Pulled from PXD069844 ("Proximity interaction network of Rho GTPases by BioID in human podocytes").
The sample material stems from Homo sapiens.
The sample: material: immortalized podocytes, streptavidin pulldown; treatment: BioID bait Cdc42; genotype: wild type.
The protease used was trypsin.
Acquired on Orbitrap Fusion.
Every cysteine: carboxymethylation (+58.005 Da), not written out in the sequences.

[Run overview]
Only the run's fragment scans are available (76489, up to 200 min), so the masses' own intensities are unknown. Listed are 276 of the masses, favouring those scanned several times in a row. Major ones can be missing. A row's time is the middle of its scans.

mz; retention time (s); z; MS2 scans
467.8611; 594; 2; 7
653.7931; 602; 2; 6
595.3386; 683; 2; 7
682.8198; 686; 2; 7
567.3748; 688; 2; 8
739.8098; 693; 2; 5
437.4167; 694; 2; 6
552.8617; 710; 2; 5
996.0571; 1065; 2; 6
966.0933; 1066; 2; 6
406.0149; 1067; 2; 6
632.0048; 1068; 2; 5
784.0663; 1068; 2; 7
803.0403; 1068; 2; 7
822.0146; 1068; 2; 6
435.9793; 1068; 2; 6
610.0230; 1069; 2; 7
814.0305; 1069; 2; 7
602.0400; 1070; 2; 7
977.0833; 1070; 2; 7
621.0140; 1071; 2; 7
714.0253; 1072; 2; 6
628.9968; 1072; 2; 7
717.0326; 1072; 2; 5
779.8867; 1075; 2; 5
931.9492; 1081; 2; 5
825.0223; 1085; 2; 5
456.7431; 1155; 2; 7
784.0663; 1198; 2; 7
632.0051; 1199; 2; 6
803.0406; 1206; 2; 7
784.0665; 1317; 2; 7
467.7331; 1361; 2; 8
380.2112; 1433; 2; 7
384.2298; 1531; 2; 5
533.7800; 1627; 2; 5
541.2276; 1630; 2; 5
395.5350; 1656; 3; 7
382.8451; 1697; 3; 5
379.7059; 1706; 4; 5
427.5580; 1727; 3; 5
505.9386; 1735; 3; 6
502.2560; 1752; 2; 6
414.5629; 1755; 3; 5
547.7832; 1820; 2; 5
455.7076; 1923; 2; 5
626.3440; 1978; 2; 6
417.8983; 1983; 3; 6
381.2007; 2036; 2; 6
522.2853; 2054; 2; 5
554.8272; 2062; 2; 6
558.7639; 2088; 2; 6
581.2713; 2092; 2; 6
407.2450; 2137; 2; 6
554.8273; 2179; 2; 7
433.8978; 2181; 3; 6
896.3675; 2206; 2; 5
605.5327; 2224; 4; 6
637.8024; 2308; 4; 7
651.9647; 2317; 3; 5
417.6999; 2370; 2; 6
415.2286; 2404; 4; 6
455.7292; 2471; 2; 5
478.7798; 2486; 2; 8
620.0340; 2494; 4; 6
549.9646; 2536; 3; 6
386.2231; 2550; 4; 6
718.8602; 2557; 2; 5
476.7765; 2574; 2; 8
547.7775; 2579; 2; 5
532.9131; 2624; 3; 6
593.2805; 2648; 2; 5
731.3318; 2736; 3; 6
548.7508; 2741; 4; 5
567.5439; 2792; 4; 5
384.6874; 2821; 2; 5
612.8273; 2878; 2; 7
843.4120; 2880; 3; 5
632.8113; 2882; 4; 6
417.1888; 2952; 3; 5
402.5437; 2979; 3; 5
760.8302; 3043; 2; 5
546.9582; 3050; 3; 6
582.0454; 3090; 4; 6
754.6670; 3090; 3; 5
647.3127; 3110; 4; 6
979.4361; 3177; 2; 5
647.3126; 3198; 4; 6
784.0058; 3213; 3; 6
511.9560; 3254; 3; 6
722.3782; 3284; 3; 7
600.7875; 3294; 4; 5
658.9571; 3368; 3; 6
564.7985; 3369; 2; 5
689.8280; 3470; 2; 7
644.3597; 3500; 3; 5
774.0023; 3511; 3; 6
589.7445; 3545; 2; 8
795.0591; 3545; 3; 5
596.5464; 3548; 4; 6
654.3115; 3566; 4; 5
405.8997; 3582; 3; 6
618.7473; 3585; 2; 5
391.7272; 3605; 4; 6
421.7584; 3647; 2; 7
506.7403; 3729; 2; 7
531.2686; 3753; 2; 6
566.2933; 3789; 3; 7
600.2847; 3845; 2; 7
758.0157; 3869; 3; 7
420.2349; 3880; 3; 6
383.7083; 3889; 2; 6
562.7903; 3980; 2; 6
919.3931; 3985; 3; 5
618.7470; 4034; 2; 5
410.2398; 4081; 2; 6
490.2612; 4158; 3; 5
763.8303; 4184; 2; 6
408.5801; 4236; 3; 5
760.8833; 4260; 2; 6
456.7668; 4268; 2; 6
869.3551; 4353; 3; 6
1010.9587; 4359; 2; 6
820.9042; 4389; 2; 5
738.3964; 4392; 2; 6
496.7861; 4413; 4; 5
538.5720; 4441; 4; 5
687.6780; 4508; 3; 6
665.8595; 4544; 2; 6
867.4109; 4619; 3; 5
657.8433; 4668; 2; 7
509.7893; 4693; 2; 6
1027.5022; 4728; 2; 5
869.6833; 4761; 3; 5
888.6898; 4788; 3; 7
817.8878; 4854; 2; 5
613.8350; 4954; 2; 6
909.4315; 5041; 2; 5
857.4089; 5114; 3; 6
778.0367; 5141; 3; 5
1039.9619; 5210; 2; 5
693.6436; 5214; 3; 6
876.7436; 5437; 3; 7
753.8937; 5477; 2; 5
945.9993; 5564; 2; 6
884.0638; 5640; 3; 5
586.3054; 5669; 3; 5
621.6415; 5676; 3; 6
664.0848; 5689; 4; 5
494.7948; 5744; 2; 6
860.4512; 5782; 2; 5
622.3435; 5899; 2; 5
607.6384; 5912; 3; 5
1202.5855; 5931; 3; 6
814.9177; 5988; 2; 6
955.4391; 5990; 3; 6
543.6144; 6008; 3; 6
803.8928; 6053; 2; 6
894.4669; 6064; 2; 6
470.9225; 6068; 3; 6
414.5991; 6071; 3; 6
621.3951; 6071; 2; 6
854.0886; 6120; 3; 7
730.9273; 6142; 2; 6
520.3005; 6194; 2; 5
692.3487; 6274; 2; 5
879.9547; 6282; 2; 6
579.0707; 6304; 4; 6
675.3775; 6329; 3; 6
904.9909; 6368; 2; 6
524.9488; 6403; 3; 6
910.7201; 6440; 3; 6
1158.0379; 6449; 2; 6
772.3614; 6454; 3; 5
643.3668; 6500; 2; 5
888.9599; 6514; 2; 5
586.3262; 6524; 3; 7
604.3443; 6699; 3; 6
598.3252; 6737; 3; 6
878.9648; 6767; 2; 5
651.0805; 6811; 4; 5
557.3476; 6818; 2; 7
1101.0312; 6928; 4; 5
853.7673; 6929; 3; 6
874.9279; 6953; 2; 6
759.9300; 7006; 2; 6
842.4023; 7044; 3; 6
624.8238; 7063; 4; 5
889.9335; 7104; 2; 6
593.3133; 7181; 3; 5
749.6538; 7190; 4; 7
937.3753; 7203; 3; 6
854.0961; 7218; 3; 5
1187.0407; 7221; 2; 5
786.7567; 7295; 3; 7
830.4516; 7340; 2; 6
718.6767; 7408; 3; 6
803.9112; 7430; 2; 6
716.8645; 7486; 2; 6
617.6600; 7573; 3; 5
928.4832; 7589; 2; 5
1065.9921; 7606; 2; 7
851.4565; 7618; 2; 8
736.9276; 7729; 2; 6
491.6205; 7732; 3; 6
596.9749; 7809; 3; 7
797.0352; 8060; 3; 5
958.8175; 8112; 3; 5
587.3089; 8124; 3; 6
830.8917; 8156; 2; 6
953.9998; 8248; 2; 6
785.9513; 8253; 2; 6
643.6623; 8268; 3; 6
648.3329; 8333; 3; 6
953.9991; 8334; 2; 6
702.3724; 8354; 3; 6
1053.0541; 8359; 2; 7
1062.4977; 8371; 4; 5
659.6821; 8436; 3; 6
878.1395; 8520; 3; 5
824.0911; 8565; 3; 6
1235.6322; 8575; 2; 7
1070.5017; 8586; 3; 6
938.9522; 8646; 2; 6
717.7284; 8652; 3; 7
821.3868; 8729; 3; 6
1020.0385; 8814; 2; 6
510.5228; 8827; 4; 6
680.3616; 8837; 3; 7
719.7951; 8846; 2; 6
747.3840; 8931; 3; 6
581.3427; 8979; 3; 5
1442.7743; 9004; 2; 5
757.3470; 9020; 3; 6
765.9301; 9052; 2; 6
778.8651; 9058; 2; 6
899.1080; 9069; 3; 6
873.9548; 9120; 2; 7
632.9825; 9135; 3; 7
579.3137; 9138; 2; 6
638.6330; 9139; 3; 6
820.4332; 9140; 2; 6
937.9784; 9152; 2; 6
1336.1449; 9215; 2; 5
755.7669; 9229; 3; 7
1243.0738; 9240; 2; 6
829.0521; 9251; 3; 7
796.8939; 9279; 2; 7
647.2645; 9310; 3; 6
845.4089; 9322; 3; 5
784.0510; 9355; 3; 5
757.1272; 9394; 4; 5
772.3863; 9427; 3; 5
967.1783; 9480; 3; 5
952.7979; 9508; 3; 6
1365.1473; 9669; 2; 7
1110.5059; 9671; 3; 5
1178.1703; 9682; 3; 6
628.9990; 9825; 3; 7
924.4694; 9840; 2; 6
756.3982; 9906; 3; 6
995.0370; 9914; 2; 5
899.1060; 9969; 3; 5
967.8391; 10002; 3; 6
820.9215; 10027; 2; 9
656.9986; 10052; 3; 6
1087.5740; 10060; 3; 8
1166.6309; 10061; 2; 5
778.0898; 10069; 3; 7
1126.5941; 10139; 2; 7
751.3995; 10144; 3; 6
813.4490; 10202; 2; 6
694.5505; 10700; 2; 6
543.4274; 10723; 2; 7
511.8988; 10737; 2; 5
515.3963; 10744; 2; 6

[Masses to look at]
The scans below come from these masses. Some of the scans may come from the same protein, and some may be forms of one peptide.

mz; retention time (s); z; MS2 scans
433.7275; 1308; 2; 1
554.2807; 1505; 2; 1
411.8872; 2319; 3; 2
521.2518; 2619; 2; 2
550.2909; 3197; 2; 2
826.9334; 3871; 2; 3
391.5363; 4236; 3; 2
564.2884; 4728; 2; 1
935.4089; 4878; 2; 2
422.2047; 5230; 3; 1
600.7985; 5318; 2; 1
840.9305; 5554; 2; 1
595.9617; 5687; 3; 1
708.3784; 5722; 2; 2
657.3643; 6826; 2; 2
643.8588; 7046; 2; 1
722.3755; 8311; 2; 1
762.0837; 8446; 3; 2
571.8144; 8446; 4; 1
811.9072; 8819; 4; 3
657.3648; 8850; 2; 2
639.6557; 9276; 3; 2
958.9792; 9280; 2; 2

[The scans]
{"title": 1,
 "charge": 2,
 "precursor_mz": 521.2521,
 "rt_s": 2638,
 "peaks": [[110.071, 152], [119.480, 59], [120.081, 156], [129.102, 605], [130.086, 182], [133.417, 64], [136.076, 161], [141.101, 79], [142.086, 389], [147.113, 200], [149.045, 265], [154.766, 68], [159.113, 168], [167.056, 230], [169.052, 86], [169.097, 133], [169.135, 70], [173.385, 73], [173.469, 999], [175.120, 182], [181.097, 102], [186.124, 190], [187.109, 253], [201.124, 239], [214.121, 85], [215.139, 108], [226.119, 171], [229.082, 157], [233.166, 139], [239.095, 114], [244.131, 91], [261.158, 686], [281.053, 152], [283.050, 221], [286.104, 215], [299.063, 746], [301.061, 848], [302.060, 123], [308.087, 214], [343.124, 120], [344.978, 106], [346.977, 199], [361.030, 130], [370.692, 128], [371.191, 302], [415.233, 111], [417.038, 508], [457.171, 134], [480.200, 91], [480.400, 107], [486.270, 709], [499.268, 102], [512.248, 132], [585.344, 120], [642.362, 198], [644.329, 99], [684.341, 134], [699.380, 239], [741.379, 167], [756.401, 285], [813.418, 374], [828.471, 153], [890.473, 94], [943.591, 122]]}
Candidates, best first:
  [Formyl]-EAGGGGVGGPGAK, probability 0.90
Identified fragments: 486.270: y6 | 129.102: y1-H2O | 813.418: y11 | 756.401: y10 | 201.124: y2-NH3 | 699.380: y9 | 286.104: b3 | 147.113: y1 | 642.362: y8 | 130.086: y1-NH3 | 226.119: internal PGA | 229.082: b2 | 457.171: b6 | 512.248: p-H2O++ | 585.344: y7 | 343.124: b4 | 214.121: internal GGV

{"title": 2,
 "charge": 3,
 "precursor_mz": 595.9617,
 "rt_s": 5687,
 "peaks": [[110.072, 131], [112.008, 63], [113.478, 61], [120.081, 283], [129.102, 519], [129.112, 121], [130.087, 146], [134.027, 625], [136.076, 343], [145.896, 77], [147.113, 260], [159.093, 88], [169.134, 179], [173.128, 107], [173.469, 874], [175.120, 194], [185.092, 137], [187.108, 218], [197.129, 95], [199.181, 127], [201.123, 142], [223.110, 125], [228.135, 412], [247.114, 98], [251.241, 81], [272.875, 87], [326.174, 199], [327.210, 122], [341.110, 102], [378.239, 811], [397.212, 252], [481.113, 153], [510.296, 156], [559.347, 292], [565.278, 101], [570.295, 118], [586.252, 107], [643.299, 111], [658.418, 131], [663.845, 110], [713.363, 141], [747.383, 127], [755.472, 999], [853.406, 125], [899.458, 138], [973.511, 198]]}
Candidates, best first:
  VQVQDNEGCPVEALVK, probability 0.90
Identified fragments: 755.472: y7 | 378.239: y7++ | 129.102: y1-H2O | 228.135: b2 | 559.347: y5 | 147.113: y1 | 397.212: internal PVEA | 326.174: internal PVE | 973.511: y9 | 510.296: internal PVEAL | 130.087: y1-NH3 | 899.458: y8-NH3 | 658.418: y6 | 327.210: b3 | 570.295: b5

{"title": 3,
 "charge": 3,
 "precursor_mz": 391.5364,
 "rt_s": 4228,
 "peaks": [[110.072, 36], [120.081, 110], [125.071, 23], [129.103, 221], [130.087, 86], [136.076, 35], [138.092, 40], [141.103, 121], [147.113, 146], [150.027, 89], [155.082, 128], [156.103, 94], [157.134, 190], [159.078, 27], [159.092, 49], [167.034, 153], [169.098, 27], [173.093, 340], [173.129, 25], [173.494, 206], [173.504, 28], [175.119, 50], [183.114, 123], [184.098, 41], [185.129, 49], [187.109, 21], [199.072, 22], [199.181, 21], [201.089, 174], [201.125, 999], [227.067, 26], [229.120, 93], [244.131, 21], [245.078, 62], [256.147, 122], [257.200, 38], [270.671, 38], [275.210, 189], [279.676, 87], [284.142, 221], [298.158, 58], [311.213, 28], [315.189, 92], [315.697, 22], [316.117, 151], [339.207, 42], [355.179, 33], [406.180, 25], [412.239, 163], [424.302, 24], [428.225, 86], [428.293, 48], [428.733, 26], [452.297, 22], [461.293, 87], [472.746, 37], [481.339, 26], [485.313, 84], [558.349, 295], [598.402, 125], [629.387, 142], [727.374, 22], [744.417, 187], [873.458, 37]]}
Candidates, best first:
  DLAEDAPWKK, probability 0.99
Identified fragments: 201.125: a2 | 173.093: internal AE-CO | 558.349: y4 | 129.103: y1-H2O | 284.142: internal PW | 157.134: internal LA-CO | 275.210: y2 | 744.417: y6 | 201.089: internal AE | 412.239: internal PWK | 316.117: internal AED | 147.113: y1 | 629.387: y5 | 256.147: internal PW-CO | 141.103: internal AP-CO | 229.120: b2 | 315.189: y5++ | 461.293: y3 | 279.676: y4++ | 130.087: y1-NH3 | 428.225: y7-H2O++ | 245.078: internal ED | 185.129: internal LA | 159.092: W immonium | 257.200: y2-H2O | 472.746: y8++ | 873.458: y7 | 355.179: internal APW | 169.098: internal AP | 227.067: internal ED-H2O | 727.374: y6-NH3

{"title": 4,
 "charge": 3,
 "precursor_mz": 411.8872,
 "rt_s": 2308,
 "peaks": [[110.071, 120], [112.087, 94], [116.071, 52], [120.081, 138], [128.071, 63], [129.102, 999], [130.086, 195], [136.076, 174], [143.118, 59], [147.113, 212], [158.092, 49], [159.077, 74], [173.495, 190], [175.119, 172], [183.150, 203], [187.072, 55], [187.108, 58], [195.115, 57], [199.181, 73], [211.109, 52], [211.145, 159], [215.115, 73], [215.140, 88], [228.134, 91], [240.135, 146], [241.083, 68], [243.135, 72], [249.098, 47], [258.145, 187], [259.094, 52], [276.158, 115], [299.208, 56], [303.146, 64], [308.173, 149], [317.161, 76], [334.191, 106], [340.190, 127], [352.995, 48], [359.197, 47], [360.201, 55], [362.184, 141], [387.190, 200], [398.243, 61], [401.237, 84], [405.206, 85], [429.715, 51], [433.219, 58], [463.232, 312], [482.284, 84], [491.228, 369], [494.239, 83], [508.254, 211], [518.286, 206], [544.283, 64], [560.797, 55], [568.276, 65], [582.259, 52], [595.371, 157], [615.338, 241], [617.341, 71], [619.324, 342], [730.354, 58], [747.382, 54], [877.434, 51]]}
Candidates, best first: not identified

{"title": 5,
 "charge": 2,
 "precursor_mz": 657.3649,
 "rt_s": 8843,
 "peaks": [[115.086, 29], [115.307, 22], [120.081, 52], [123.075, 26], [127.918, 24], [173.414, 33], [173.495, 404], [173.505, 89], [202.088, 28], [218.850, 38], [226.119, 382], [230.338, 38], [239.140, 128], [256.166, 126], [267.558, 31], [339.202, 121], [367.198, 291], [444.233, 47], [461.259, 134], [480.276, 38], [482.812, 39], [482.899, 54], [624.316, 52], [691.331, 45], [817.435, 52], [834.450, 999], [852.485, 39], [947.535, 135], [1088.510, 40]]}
Candidates, best first:
  [Formyl]-LPQLPITNFSR, probability 0.40
Identified fragments: 834.450: y7 | 226.119: internal PQ | 367.198: b3 | 947.535: y8 | 239.140: b2 | 339.202: a3 | 624.316: y5 | 120.081: F immonium

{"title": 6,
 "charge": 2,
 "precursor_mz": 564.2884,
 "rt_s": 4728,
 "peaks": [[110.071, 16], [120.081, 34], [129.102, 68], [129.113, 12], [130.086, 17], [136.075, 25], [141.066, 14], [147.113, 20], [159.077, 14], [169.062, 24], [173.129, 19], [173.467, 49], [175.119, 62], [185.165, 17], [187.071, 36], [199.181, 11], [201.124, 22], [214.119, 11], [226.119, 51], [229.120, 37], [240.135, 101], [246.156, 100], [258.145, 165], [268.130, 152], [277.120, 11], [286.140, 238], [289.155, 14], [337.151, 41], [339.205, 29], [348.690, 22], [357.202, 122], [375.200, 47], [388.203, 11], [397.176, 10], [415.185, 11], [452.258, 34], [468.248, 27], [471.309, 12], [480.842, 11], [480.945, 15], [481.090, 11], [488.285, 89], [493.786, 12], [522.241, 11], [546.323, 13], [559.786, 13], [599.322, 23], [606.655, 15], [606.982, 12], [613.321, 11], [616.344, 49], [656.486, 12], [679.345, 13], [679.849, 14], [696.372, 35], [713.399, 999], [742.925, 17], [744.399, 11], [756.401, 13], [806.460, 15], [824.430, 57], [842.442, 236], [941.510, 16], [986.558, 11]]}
Candidates, best first:
  [Formyl]-GTVEPQLEAR, probability 0.75
  GT[Formyl]VEPQLEAR, probability 0.10
Identified fragments (first sequence): 713.399: y6 | 286.140: b3 | 842.442: y7 | 258.145: a3 | 268.130: b3-H2O | 357.202: y6++ | 246.156: y2 | 488.285: y4 | 175.119: y1 | 824.430: y7-H2O | 226.119: internal PQ | 616.344: y5 | 375.200: y3 | 229.120: internal VE | 187.071: b2 | 696.372: y6-NH3 | 339.205: internal PQL | 468.248: internal EPQL | 169.062: b2-H2O | 599.322: y5-NH3 | 348.690: y6-NH3++ | 201.124: internal TV | 173.129: internal TV-CO | 941.510: y8 | 159.077: a2 | 129.113: R immonium | 415.185: b4 | 397.176: b4-H2O

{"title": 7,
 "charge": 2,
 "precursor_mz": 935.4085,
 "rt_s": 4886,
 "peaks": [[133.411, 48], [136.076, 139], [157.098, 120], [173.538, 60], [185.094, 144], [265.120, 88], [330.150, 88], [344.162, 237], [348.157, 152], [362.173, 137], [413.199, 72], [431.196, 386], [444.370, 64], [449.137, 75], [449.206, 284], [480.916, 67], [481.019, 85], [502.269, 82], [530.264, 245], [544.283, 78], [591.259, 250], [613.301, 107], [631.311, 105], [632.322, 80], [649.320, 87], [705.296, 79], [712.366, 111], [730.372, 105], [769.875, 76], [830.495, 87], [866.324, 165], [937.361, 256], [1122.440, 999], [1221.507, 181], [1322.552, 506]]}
Candidates, best first:
  SPYTVTVGQACNPSACR, probability 0.99
Identified fragments: 1122.440: y10 | 1322.552: y12 | 431.196: b4-H2O | 449.206: b4 | 937.361: y8 | 591.259: y5 | 530.264: b5-H2O | 344.162: internal PYT-H2O | 1221.507: y11 | 866.324: y7 | 348.157: b3 | 185.094: b2 | 136.076: Y immonium | 362.173: internal PYT | 157.098: a2 | 631.311: b6-H2O | 730.372: b7-H2O | 330.150: b3-H2O | 265.120: internal YT | 649.320: b6 | 705.296: y6

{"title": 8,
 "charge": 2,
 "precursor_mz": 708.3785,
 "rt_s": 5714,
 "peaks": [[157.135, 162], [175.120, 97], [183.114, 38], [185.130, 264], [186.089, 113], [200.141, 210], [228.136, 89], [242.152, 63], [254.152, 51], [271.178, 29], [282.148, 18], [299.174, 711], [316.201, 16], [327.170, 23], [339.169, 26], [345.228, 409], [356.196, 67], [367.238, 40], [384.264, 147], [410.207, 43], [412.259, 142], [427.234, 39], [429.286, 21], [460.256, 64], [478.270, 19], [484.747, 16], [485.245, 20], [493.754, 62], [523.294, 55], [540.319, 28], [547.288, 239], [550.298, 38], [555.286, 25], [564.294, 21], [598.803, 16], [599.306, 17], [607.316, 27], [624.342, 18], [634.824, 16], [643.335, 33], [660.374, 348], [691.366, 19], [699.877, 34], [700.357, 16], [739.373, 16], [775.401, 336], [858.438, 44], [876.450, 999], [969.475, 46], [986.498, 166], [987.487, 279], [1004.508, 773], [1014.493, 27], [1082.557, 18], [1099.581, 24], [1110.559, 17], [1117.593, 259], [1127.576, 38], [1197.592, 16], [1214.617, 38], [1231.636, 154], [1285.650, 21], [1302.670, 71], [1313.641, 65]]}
Candidates, best first:
  IANLQTDLSDGLR, probability 0.99
Identified fragments: 876.450: y8 | 1004.508: y9 | 299.174: b3 | 345.228: y3 | 660.374: y6 | 775.401: y7 | 987.487: y9-NH3 | 185.130: b2 | 1117.593: y10 | 547.288: y5 | 200.141: internal NL-CO | 986.498: y9-H2O | 157.135: a2 | 1231.636: y11 | 384.264: a4 | 412.259: b4 | 186.089: internal AN | 175.120: y1 | 228.136: internal NL | 1302.670: y12 | 356.196: internal NLQ | 460.256: y4 | 242.152: internal LQ | 493.754: y9-H2O++ | 523.294: b5-NH3 | 858.438: y8-H2O | 427.234: internal ANLQ | 1214.617: y11-NH3 | 550.298: y10-H2O++ | 699.877: p-NH3++ | 271.178: a3 | 540.319: b5 | 607.316: y11-H2O++ | 1099.581: y10-H2O | 1285.650: y12-NH3 | 282.148: b3-NH3 | 624.342: b6-NH3 | 1110.559: b11-H2O | 739.373: b7-NH3

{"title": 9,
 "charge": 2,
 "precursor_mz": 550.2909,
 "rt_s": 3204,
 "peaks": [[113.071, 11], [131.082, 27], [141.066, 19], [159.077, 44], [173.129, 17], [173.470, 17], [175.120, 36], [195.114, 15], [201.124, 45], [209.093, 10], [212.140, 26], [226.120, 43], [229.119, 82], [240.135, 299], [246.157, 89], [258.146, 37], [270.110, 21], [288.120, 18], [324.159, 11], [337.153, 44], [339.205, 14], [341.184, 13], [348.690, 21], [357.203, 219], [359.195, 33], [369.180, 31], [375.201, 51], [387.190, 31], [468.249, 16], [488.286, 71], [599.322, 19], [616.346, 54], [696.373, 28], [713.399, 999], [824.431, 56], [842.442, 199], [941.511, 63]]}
Candidates, best first:
  GTVEPQLEAR, probability 0.99
Identified fragments: 713.399: y6 | 240.135: b3-H2O | 357.203: y6++ | 842.442: y7 | 246.157: y2 | 229.119: internal VE | 488.286: y4 | 941.511: y8 | 824.431: y7-H2O | 616.346: y5 | 375.201: y3 | 201.124: internal TV | 159.077: b2 | 226.120: internal PQ | 258.146: b3 | 175.120: y1 | 359.195: a4 | 387.190: b4 | 369.180: b4-H2O | 696.373: y6-NH3 | 131.082: a2 | 348.690: y6-NH3++ | 599.322: y5-NH3 | 141.066: b2-H2O | 173.129: internal TV-CO | 468.249: internal EPQL | 339.205: internal PQL

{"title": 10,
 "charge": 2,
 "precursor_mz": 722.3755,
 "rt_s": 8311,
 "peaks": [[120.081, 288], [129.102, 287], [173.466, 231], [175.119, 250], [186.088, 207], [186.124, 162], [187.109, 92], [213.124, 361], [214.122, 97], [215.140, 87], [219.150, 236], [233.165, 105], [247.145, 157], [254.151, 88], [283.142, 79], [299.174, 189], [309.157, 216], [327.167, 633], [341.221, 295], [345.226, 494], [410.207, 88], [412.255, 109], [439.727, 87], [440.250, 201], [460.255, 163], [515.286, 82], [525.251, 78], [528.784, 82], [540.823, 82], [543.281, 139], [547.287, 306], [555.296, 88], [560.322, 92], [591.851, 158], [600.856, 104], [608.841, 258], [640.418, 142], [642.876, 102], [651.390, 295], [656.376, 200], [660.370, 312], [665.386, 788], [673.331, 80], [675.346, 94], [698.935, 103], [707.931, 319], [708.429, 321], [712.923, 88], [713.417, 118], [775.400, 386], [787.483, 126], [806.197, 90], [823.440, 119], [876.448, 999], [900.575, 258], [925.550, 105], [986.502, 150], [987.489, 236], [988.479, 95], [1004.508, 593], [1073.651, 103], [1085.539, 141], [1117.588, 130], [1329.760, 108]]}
Compared with scan 8, the neutral mass is about 27.99 Da heavier. Recurring here: that scan's y3, y4, y5, y6, y7, y8, y9 and y10. Moved by the same mass: scan 8's b2 to 213.124, b3 to 327.167, b4 to 440.250.
Candidates, best first:
  [Formyl]-IANLQTDLSDGLR, probability 0.85
Identified fragments: 876.448: y8 | 327.167: b3 | 1004.508: y9 | 345.226: y3 | 775.400: y7 | 213.124: b2 | 660.370: y6 | 547.287: y5 | 175.119: y1 | 987.489: y9-NH3 | 309.157: b3-H2O | 186.088: internal AN | 440.250: b4 | 299.174: a3 | 460.255: y4 | 986.502: y9-H2O | 1117.588: y10 | 412.255: a4

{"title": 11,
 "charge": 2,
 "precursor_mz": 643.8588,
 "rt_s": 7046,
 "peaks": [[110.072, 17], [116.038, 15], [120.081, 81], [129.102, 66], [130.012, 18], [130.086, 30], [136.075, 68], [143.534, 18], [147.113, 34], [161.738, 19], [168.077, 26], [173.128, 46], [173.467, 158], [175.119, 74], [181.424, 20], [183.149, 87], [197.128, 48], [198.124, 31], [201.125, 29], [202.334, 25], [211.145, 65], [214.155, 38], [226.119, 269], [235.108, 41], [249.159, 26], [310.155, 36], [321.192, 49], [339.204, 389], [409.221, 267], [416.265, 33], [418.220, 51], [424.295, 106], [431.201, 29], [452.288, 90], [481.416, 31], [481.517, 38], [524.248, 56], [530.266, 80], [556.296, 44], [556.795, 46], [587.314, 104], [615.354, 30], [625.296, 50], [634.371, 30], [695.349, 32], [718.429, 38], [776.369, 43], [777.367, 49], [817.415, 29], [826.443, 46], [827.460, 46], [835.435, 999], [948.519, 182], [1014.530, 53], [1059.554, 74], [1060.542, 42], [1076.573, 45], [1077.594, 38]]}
Candidates, best first:
  LPQLPITN[Deamidated]FSR, probability 0.99
Identified fragments: 835.435: y7 | 339.204: b3 | 226.119: internal PQ | 409.221: y3 | 948.519: y8 | 424.295: a4 | 587.314: y10++ | 452.288: b4 | 183.149: a2 | 120.081: F immonium | 175.119: y1 | 1059.554: y9-NH3 | 211.145: b2 | 524.248: y4 | 418.220: y7++ | 625.296: y5 | 321.192: b3-H2O | 1076.573: y9 | 235.108: internal FS | 198.124: internal PQ-CO | 817.415: y7-H2O

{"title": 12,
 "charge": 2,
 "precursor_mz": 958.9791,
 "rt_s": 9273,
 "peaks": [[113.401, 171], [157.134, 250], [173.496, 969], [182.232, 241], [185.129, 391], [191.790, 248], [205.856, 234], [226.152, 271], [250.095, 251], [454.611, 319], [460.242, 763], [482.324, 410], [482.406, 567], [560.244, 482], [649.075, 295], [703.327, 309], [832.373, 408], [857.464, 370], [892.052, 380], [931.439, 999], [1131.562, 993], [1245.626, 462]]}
Candidates, best first:
  AIVDCIISIVEENPESK, probability 0.90
Identified fragments: 931.439: y8 | 1131.562: y10 | 460.242: y4 | 560.244: b5 | 832.373: y7 | 185.129: b2 | 703.327: y6 | 157.134: a2

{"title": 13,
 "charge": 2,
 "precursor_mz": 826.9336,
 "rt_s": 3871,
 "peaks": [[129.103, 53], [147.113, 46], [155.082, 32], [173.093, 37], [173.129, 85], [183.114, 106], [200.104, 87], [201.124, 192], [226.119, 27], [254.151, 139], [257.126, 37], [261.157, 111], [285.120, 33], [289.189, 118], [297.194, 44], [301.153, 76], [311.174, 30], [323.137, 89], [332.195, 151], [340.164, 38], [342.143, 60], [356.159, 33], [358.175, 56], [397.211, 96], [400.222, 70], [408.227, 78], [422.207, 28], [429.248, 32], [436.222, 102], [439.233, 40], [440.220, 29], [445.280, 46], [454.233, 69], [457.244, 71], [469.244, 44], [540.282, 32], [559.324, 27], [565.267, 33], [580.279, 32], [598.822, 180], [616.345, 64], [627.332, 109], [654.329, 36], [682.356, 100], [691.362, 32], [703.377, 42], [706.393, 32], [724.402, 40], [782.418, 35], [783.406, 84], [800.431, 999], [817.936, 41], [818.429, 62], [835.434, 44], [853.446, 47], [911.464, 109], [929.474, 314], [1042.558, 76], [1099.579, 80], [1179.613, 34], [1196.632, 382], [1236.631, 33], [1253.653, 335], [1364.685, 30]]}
Candidates, best first:
  VTAQGPGLEPSGNIANK, probability 0.99
Identified fragments: 800.431: y8 | 1196.632: y12 | 1253.653: y13 | 929.474: y9 | 201.124: b2 | 598.822: y12++ | 332.195: y3 | 254.151: b3-H2O | 261.157: y2 | 911.464: y9-H2O | 627.332: y13++ | 183.114: b2-H2O | 682.356: y14-H2O++ | 397.211: internal PGLE | 200.104: internal AQ | 173.129: a2 | 783.406: y8-NH3 | 1099.579: y11 | 301.153: internal TAQ | 1042.558: y10 | 457.244: b5 | 400.222: b4 | 616.345: y6 | 818.429: p-NH3++ | 358.175: internal TAQG | 129.103: y1-H2O | 853.446: b9 | 445.280: y4 | 147.113: y1 | 469.244: internal PSGNI | 835.434: b9-H2O | 703.377: y7 | 817.936: p-H2O++ | 724.402: b8 | 439.233: b5-H2O | 340.164: internal QGPG | 257.126: internal AQG | 173.093: internal TA | 782.418: y8-H2O | 1179.613: y12-NH3 | 356.159: internal PSGN | 1236.631: y13-NH3 | 691.362: y14++ | 155.082: internal GP | 429.248: a5 | 540.282: internal PSGNIA | 706.393: b8-H2O | 1364.685: y14-NH3 | 440.220: b5-NH3 | 559.324: y5

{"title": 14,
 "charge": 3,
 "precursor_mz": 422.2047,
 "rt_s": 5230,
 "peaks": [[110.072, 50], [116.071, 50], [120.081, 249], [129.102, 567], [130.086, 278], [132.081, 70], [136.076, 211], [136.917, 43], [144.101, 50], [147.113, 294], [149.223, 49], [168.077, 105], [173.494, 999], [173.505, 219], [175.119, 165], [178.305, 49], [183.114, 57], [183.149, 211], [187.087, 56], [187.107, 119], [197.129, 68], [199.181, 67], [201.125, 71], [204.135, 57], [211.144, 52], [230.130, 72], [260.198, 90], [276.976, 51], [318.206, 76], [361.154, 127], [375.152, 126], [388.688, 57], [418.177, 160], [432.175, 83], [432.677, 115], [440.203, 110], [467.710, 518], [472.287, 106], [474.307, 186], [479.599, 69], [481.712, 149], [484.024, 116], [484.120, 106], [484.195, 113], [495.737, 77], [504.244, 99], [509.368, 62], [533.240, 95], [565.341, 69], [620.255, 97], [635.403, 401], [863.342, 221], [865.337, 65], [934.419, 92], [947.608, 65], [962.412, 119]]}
Candidates, best first:
  AWGPGLEGGVVGK with a calcium ion in place of two protons (+37.947 Da); the site is not settled, probability 0.40
Identified fragments: 129.102: y1-H2O | 147.113: y1 | 130.086: y1-NH3 | 863.342: b9 | 187.107: y2-NH3 | 962.412: b10 | 504.244: y11++ | 934.419: a10 | 495.737: y11-NH3++ | 230.130: a2 | 204.135: y2

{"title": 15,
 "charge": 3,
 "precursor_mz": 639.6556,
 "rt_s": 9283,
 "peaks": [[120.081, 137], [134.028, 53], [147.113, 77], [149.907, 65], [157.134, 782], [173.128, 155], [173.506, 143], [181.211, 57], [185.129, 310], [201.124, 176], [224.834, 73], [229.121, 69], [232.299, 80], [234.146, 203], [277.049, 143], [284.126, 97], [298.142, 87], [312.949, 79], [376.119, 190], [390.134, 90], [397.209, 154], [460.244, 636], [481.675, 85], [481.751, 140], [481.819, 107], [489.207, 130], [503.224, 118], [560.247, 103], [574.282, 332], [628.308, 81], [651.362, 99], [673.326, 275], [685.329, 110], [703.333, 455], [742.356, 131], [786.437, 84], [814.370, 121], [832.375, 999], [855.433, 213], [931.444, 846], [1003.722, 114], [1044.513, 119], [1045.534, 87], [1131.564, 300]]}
The same neutral mass as scan 12, at another charge and at about the same time. The peaks in common include that scan's b2, b5, y4, y6, y7, y8 and y10.
Candidates, best first:
  AIVDCIISIVEENPESK, probability 0.99
Identified fragments: 832.375: y7 | 931.444: y8 | 157.134: a2 | 460.244: y4 | 703.333: y6 | 574.282: y5 | 185.129: b2 | 1131.564: y10 | 673.326: b6 | 855.433: b8-H2O | 234.146: y2 | 376.119: internal VDC | 201.124: internal IS | 173.128: internal IS-CO | 277.049: internal DC | 489.207: internal IVDC | 814.370: y7-H2O | 1044.513: y9 | 503.224: internal DCII | 685.329: y6-H2O | 560.247: b5 | 390.134: internal DCI | 147.113: y1 | 229.121: internal VE

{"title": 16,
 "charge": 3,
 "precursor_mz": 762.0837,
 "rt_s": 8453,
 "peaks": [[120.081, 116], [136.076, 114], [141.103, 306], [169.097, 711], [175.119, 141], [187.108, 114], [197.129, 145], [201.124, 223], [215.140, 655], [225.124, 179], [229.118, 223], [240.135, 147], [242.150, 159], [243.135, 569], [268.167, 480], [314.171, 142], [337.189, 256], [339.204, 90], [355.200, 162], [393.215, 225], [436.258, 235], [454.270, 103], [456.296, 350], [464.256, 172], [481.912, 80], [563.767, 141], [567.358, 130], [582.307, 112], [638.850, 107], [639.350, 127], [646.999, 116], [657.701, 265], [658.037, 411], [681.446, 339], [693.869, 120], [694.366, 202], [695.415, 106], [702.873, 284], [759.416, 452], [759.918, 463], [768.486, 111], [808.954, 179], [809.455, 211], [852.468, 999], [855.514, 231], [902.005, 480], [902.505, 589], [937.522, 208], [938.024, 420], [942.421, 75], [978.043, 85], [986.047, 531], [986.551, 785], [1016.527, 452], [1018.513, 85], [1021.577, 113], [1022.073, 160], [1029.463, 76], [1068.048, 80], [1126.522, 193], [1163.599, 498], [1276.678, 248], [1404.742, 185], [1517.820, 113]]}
Candidates, best first:
  ELAPAVSVLQLFCSSPKPALR, probability 0.99
Identified fragments: 852.468: y15++ | 986.551: y18++ M+1 | 169.097: internal AP | 215.140: a2 | 902.505: y16++ M+1 | 243.135: b2 | 986.047: y18++ | 1163.599: y10 | 268.167: internal PAV | 902.005: y16++ | 759.918: y13++ M+1 | 759.416: y13++ | 1016.527: y9 | 938.024: y17++ M+1 | 658.037: y18+++ M+1 | 456.296: y4 | 681.446: y6 | 141.103: internal AP-CO | 702.873: y12++ | 657.701: y18+++ | 1276.678: y11 | 855.514: y8 | 393.215: b4-H2O | 809.455: y14++ M+1 | 937.522: y17++ | 694.366: y12-NH3++ | 1404.742: y12 | 225.124: b2-H2O | 808.954: y14++ | 464.256: b5-H2O | 355.200: internal PAVS | 1022.073: y19++ M+1 | 242.150: internal LQ | 240.135: internal APA | 314.171: b3 | 175.119: y1 | 567.358: y5-NH3 | 639.350: y11++ M+1 | 693.869: y12-H2O++ | 120.081: F immonium | 187.108: internal VS | 1517.820: y13 | 1021.577: y19++ | 582.307: y10++ | 768.486: y7 | 638.850: y11++ | 454.270: internal PAVSV | 339.204: internal APAV

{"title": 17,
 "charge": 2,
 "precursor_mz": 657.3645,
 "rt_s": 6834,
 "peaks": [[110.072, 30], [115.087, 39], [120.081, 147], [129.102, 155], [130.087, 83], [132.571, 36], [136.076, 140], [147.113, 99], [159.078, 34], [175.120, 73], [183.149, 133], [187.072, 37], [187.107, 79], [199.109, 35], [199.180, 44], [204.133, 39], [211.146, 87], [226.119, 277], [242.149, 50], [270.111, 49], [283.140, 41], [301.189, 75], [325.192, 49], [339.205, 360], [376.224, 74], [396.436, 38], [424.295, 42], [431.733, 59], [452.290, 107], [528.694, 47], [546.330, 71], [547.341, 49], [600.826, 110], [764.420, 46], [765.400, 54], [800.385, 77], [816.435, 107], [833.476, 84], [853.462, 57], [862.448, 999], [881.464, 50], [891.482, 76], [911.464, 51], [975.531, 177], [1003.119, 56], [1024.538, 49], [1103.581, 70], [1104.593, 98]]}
Compared with scan 11, this peptide measures about 27.01 Da heavier. Recurring here: that scan's b2, b3, b4 and y1. Shifted by that mass, divided by the ion's charge: that scan's y7 to 862.448, y8 to 975.531, y10++ to 600.826.
Candidates, best first:
  LPQLPITNFS[Formyl]R, probability 0.65
  LPQLPIT[Formyl]NFSR, probability 0.20
Identified fragments (first sequence): 862.448: y7 | 339.205: b3 | 226.119: internal PQ | 975.531: y8 | 120.081: F immonium | 183.149: a2 | 600.826: y10++ | 452.290: b4 | 211.146: b2 | 175.120: y1 | 765.400: y6 | 424.295: a4

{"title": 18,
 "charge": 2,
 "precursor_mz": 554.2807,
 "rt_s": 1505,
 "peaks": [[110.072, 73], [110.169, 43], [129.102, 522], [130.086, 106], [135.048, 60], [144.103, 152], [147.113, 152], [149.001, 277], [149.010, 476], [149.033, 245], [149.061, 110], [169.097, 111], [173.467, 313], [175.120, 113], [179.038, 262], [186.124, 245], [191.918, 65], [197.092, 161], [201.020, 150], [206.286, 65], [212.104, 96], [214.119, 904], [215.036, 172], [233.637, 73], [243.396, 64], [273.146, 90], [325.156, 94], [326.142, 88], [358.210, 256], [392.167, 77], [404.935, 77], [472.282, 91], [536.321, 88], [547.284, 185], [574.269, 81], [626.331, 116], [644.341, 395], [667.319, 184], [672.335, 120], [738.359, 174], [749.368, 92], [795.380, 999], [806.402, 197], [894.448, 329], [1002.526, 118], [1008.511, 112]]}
Candidates, best first:
  VNVGAGS[Formyl]HPNK, probability 0.85
Identified fragments: 795.380: y8 | 214.119: b2 | 129.102: y1-H2O | 894.448: y9 | 358.210: y3 | 186.124: a2 | 667.319: y6 | 738.359: y7 | 197.092: b2-NH3 | 147.113: y1 | 130.086: y1-NH3 | 212.104: internal PN | 325.156: y6-H2O++ | 110.072: H immonium

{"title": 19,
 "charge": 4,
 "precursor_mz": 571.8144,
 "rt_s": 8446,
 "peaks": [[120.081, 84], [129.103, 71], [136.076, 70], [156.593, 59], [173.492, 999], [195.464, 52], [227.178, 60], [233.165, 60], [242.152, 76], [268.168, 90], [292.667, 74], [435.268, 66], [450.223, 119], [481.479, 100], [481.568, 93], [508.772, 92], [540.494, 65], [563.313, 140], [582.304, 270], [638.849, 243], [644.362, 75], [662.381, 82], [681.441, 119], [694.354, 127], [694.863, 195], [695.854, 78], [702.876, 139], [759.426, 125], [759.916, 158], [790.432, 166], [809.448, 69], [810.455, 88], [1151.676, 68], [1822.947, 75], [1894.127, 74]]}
The same neutral mass as scan 16, in a different charge state and at about the same time. The peaks in common include that scan's y6, y10++, y11++, y12++ and y13++.
Candidates, best first:
  ELAPAVSVLQLFCSSPKPALR, probability 0.90
Identified fragments: 582.304: y10++ | 638.849: y11++ | 563.313: b6-H2O | 702.876: y12++ | 694.354: y12-NH3++ | 759.426: y13++ | 681.441: y6 | 508.772: y9++ | 268.168: internal PAV | 120.081: F immonium | 195.464: y5+++

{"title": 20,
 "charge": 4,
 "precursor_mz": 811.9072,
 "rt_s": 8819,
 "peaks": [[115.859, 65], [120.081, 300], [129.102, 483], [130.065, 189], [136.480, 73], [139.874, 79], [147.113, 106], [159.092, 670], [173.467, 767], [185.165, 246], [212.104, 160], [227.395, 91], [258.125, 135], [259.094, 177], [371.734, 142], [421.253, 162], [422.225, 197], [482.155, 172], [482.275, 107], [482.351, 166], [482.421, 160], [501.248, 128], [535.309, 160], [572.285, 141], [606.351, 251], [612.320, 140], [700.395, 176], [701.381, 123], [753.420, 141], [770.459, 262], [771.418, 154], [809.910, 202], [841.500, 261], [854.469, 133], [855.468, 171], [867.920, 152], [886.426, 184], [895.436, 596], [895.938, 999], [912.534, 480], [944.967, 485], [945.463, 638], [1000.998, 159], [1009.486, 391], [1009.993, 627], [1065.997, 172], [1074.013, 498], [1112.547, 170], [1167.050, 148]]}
Candidates, best first:
  VLKPNFAAAWEEVGDTFEKEETFALSSTK, probability 0.99
Identified fragments: 895.938: y16++ M+1 | 159.092: y3-H2O++ | 945.463: y17++ M+1 | 1009.993: y18++ M+1 | 895.436: y16++ | 1074.013: y19++ | 944.967: y17++ | 129.102: y1-H2O | 912.534: b9 | 1009.486: y18++ | 120.081: F immonium | 770.459: b7 | 841.500: b8 | 606.351: y6 | 185.165: a2 | 422.225: y4 | 886.426: y16-H2O++ | 259.094: internal EE | 1112.547: y10 | 421.253: b8++ | 535.309: y5 | 212.104: internal PN | 1167.050: y20++ | 753.420: y7 | 572.285: internal PNFAAA | 612.320: y11-NH3++ | 258.125: internal AW | 854.469: y8 | 501.248: internal PNFAA | 147.113: y1

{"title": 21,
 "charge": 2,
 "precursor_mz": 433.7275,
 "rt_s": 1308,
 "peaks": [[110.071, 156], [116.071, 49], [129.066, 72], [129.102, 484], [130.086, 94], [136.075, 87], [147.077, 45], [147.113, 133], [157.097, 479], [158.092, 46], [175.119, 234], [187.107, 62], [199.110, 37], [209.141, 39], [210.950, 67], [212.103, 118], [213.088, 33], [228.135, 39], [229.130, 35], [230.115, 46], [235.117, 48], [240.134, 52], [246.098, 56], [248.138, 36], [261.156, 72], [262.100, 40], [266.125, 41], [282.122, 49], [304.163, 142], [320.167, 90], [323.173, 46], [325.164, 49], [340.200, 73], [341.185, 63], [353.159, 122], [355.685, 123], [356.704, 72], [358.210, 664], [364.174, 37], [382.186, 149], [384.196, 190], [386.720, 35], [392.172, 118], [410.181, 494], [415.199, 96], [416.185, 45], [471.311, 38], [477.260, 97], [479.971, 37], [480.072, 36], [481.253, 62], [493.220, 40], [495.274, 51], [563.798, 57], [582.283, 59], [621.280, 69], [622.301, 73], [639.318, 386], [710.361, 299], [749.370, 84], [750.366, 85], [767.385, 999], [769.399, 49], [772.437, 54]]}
Candidates, best first:
  VGAGSHPNK, probability 0.99
Identified fragments: 767.385: y8 | 358.210: y3 | 129.102: a2 | 157.097: b2 | 639.318: y6 | 710.361: y7 | 384.196: y8++ | 110.071: H immonium | 147.113: y1 | 355.685: y7++ | 353.159: internal AGSH | 212.103: internal PN | 477.260: y4-H2O | 130.086: y1-NH3 | 320.167: y6++ | 750.366: y8-NH3 | 749.370: y8-H2O | 622.301: y6-NH3 | 340.200: y3-H2O | 261.156: y2 | 129.066: internal GA | 341.185: y3-NH3 | 495.274: y4 | 282.122: internal GSH | 228.135: b3 | 248.138: y4++

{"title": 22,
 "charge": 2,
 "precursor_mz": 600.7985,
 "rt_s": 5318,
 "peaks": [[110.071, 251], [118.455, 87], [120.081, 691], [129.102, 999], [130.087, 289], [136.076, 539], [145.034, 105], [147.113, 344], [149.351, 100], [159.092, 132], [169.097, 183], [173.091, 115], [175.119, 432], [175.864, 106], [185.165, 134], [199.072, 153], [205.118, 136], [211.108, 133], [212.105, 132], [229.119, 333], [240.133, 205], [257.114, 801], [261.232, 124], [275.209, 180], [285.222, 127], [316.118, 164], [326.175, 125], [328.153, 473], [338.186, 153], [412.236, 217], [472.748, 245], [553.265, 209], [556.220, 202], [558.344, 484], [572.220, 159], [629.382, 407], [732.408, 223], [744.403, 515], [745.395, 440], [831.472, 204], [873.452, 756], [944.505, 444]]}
Against scan 3, this peptide measures about 28.00 Da heavier. The peaks in common include that scan's y1, y2, y4, y5, y6, y7 and y8++. Shifted by that mass: that scan's b2 to 257.114.
Candidates, best first:
  [Formyl]-DLAEDAPWKK, probability 0.85
Identified fragments: 129.102: y1-H2O | 257.114: b2 | 873.452: y7 | 744.403: y6 | 558.344: y4 | 328.153: b3 | 944.505: y8 | 629.382: y5 | 147.113: y1 | 229.119: a2 | 130.087: y1-NH3 | 472.748: y8++ | 412.236: internal PWK | 169.097: internal AP | 275.209: y2 | 316.118: internal AED | 572.220: b5 | 159.092: W immonium

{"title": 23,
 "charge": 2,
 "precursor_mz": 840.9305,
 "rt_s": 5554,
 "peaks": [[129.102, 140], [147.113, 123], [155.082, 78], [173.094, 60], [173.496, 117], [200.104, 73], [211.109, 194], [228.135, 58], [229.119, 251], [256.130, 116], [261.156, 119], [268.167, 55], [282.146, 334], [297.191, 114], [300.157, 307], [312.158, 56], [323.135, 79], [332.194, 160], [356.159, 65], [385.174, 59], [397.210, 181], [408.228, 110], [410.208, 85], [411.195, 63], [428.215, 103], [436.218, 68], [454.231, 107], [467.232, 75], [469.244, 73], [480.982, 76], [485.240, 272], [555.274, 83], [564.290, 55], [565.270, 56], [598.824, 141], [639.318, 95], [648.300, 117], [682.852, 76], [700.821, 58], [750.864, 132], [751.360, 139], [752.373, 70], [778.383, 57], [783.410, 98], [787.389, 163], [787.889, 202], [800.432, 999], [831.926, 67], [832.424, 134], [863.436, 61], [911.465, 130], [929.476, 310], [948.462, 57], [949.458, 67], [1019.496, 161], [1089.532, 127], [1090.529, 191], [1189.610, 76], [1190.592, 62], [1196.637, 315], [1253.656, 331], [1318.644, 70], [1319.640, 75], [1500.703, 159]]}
Against scan 13, the neutral mass is about 27.99 Da heavier. The peaks in common include that scan's y1, y2, y3, y8, y9, y12, y12++ and y13. Moved by the same mass: that scan's b2 to 229.119, b4 to 428.215, b5 to 485.240.
Candidates, best first:
  [Formyl]-VTAQGPGLEPSGNIANK, probability 0.60
  VT[Formyl]AQGPGLEPSGNIANK, probability 0.20
Identified fragments (first sequence): 800.432: y8 | 282.146: b3-H2O | 1253.656: y13 | 1196.637: y12 | 929.476: y9 | 300.157: b3 | 485.240: b5 | 229.119: b2 | 211.109: b2-H2O | 397.210: internal PGLE | 332.194: y3 | 598.824: y12++ | 129.102: y1-H2O | 832.424: p-NH3++ | 911.465: y9-H2O | 147.113: y1 | 261.156: y2 | 428.215: b4 | 783.410: y8-NH3 | 639.318: b7 | 410.208: b4-H2O | 155.082: internal GP | 682.852: y14-NH3++ | 467.232: b5-H2O | 200.104: internal AQ | 469.244: internal PSGNI | 831.926: p-H2O++ | 356.159: internal PSGN | 411.195: b4-NH3 | 863.436: b9-H2O | 173.094: internal TA | 228.135: internal NI | 565.270: b6-NH3 | 268.167: internal PGL | 564.290: b6-H2O

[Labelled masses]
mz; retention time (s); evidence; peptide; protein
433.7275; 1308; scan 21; VGAGSHPNK; FLNA
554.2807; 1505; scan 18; VNVGAGS[Formyl]HPNK; FLNA
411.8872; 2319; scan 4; unknown; -
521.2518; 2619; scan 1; [Formyl]-EAGGGGVGGPGAK; SERBP1
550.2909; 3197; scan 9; GTVEPQLEAR; FLNA
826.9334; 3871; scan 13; VTAQGPGLEPSGNIANK; FLNA
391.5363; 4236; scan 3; DLAEDAPWKK; FLNA (or a close relative)
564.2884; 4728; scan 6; [Formyl]-GTVEPQLEAR (site uncertain); FLNA
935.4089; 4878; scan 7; SPYTVTVGQACNPSACR; FLNA
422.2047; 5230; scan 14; AWGPGLEGGVVGK with a calcium ion in place of two protons (+37.947 Da) (unlocalised) (only a guess); FLNA, if the peptide is right
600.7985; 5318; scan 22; [Formyl]-DLAEDAPWKK; FLNA (or a close relative)
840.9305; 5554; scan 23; [Formyl]-VTAQGPGLEPSGNIANK (uncertain); FLNA, if the peptide is right
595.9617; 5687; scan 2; VQVQDNEGCPVEALVK; FLNA
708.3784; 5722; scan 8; IANLQTDLSDGLR; FLNA
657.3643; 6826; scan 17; LPQLPITNFS[Formyl]R (site uncertain); FLNA
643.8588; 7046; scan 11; LPQLPITN[Deamidated]FSR; FLNA
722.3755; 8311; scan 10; [Formyl]-IANLQTDLSDGLR; FLNA
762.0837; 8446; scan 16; ELAPAVSVLQLFCSSPKPALR; COPG2
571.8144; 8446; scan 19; ELAPAVSVLQLFCSSPKPALR; COPG2
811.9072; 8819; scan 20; VLKPNFAAAWEEVGDTFEKEETFALSSTK; COPG2
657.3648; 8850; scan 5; [Formyl]-LPQLPITNFSR (only a guess); FLNA, if the peptide is right
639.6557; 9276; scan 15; AIVDCIISIVEENPESK; COPG2
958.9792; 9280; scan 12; AIVDCIISIVEENPESK; COPG2

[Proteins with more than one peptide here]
- Scans 2, 3, 6, 7, 8, 9, 10, 11, 13, 17, 18, 21 and 22: 9 peptides of Filamin-A (FLNA, P21333). These scans cover residues 34-43, 64-76, 180-190, 384-400, 428-437, 468-484, 709-724 and 761-771 of its 2647 residues. 1 of the peptides could also come from a close relative. Scans 5, 14 and 23 may belong here too.
- Scans 12, 15, 16, 19 and 20: 3 peptides of Coatomer subunit gamma-2 (COPG2, Q9UBF2). These scans cover residues 284-304, 416-432 and 764-792 of its 871 residues.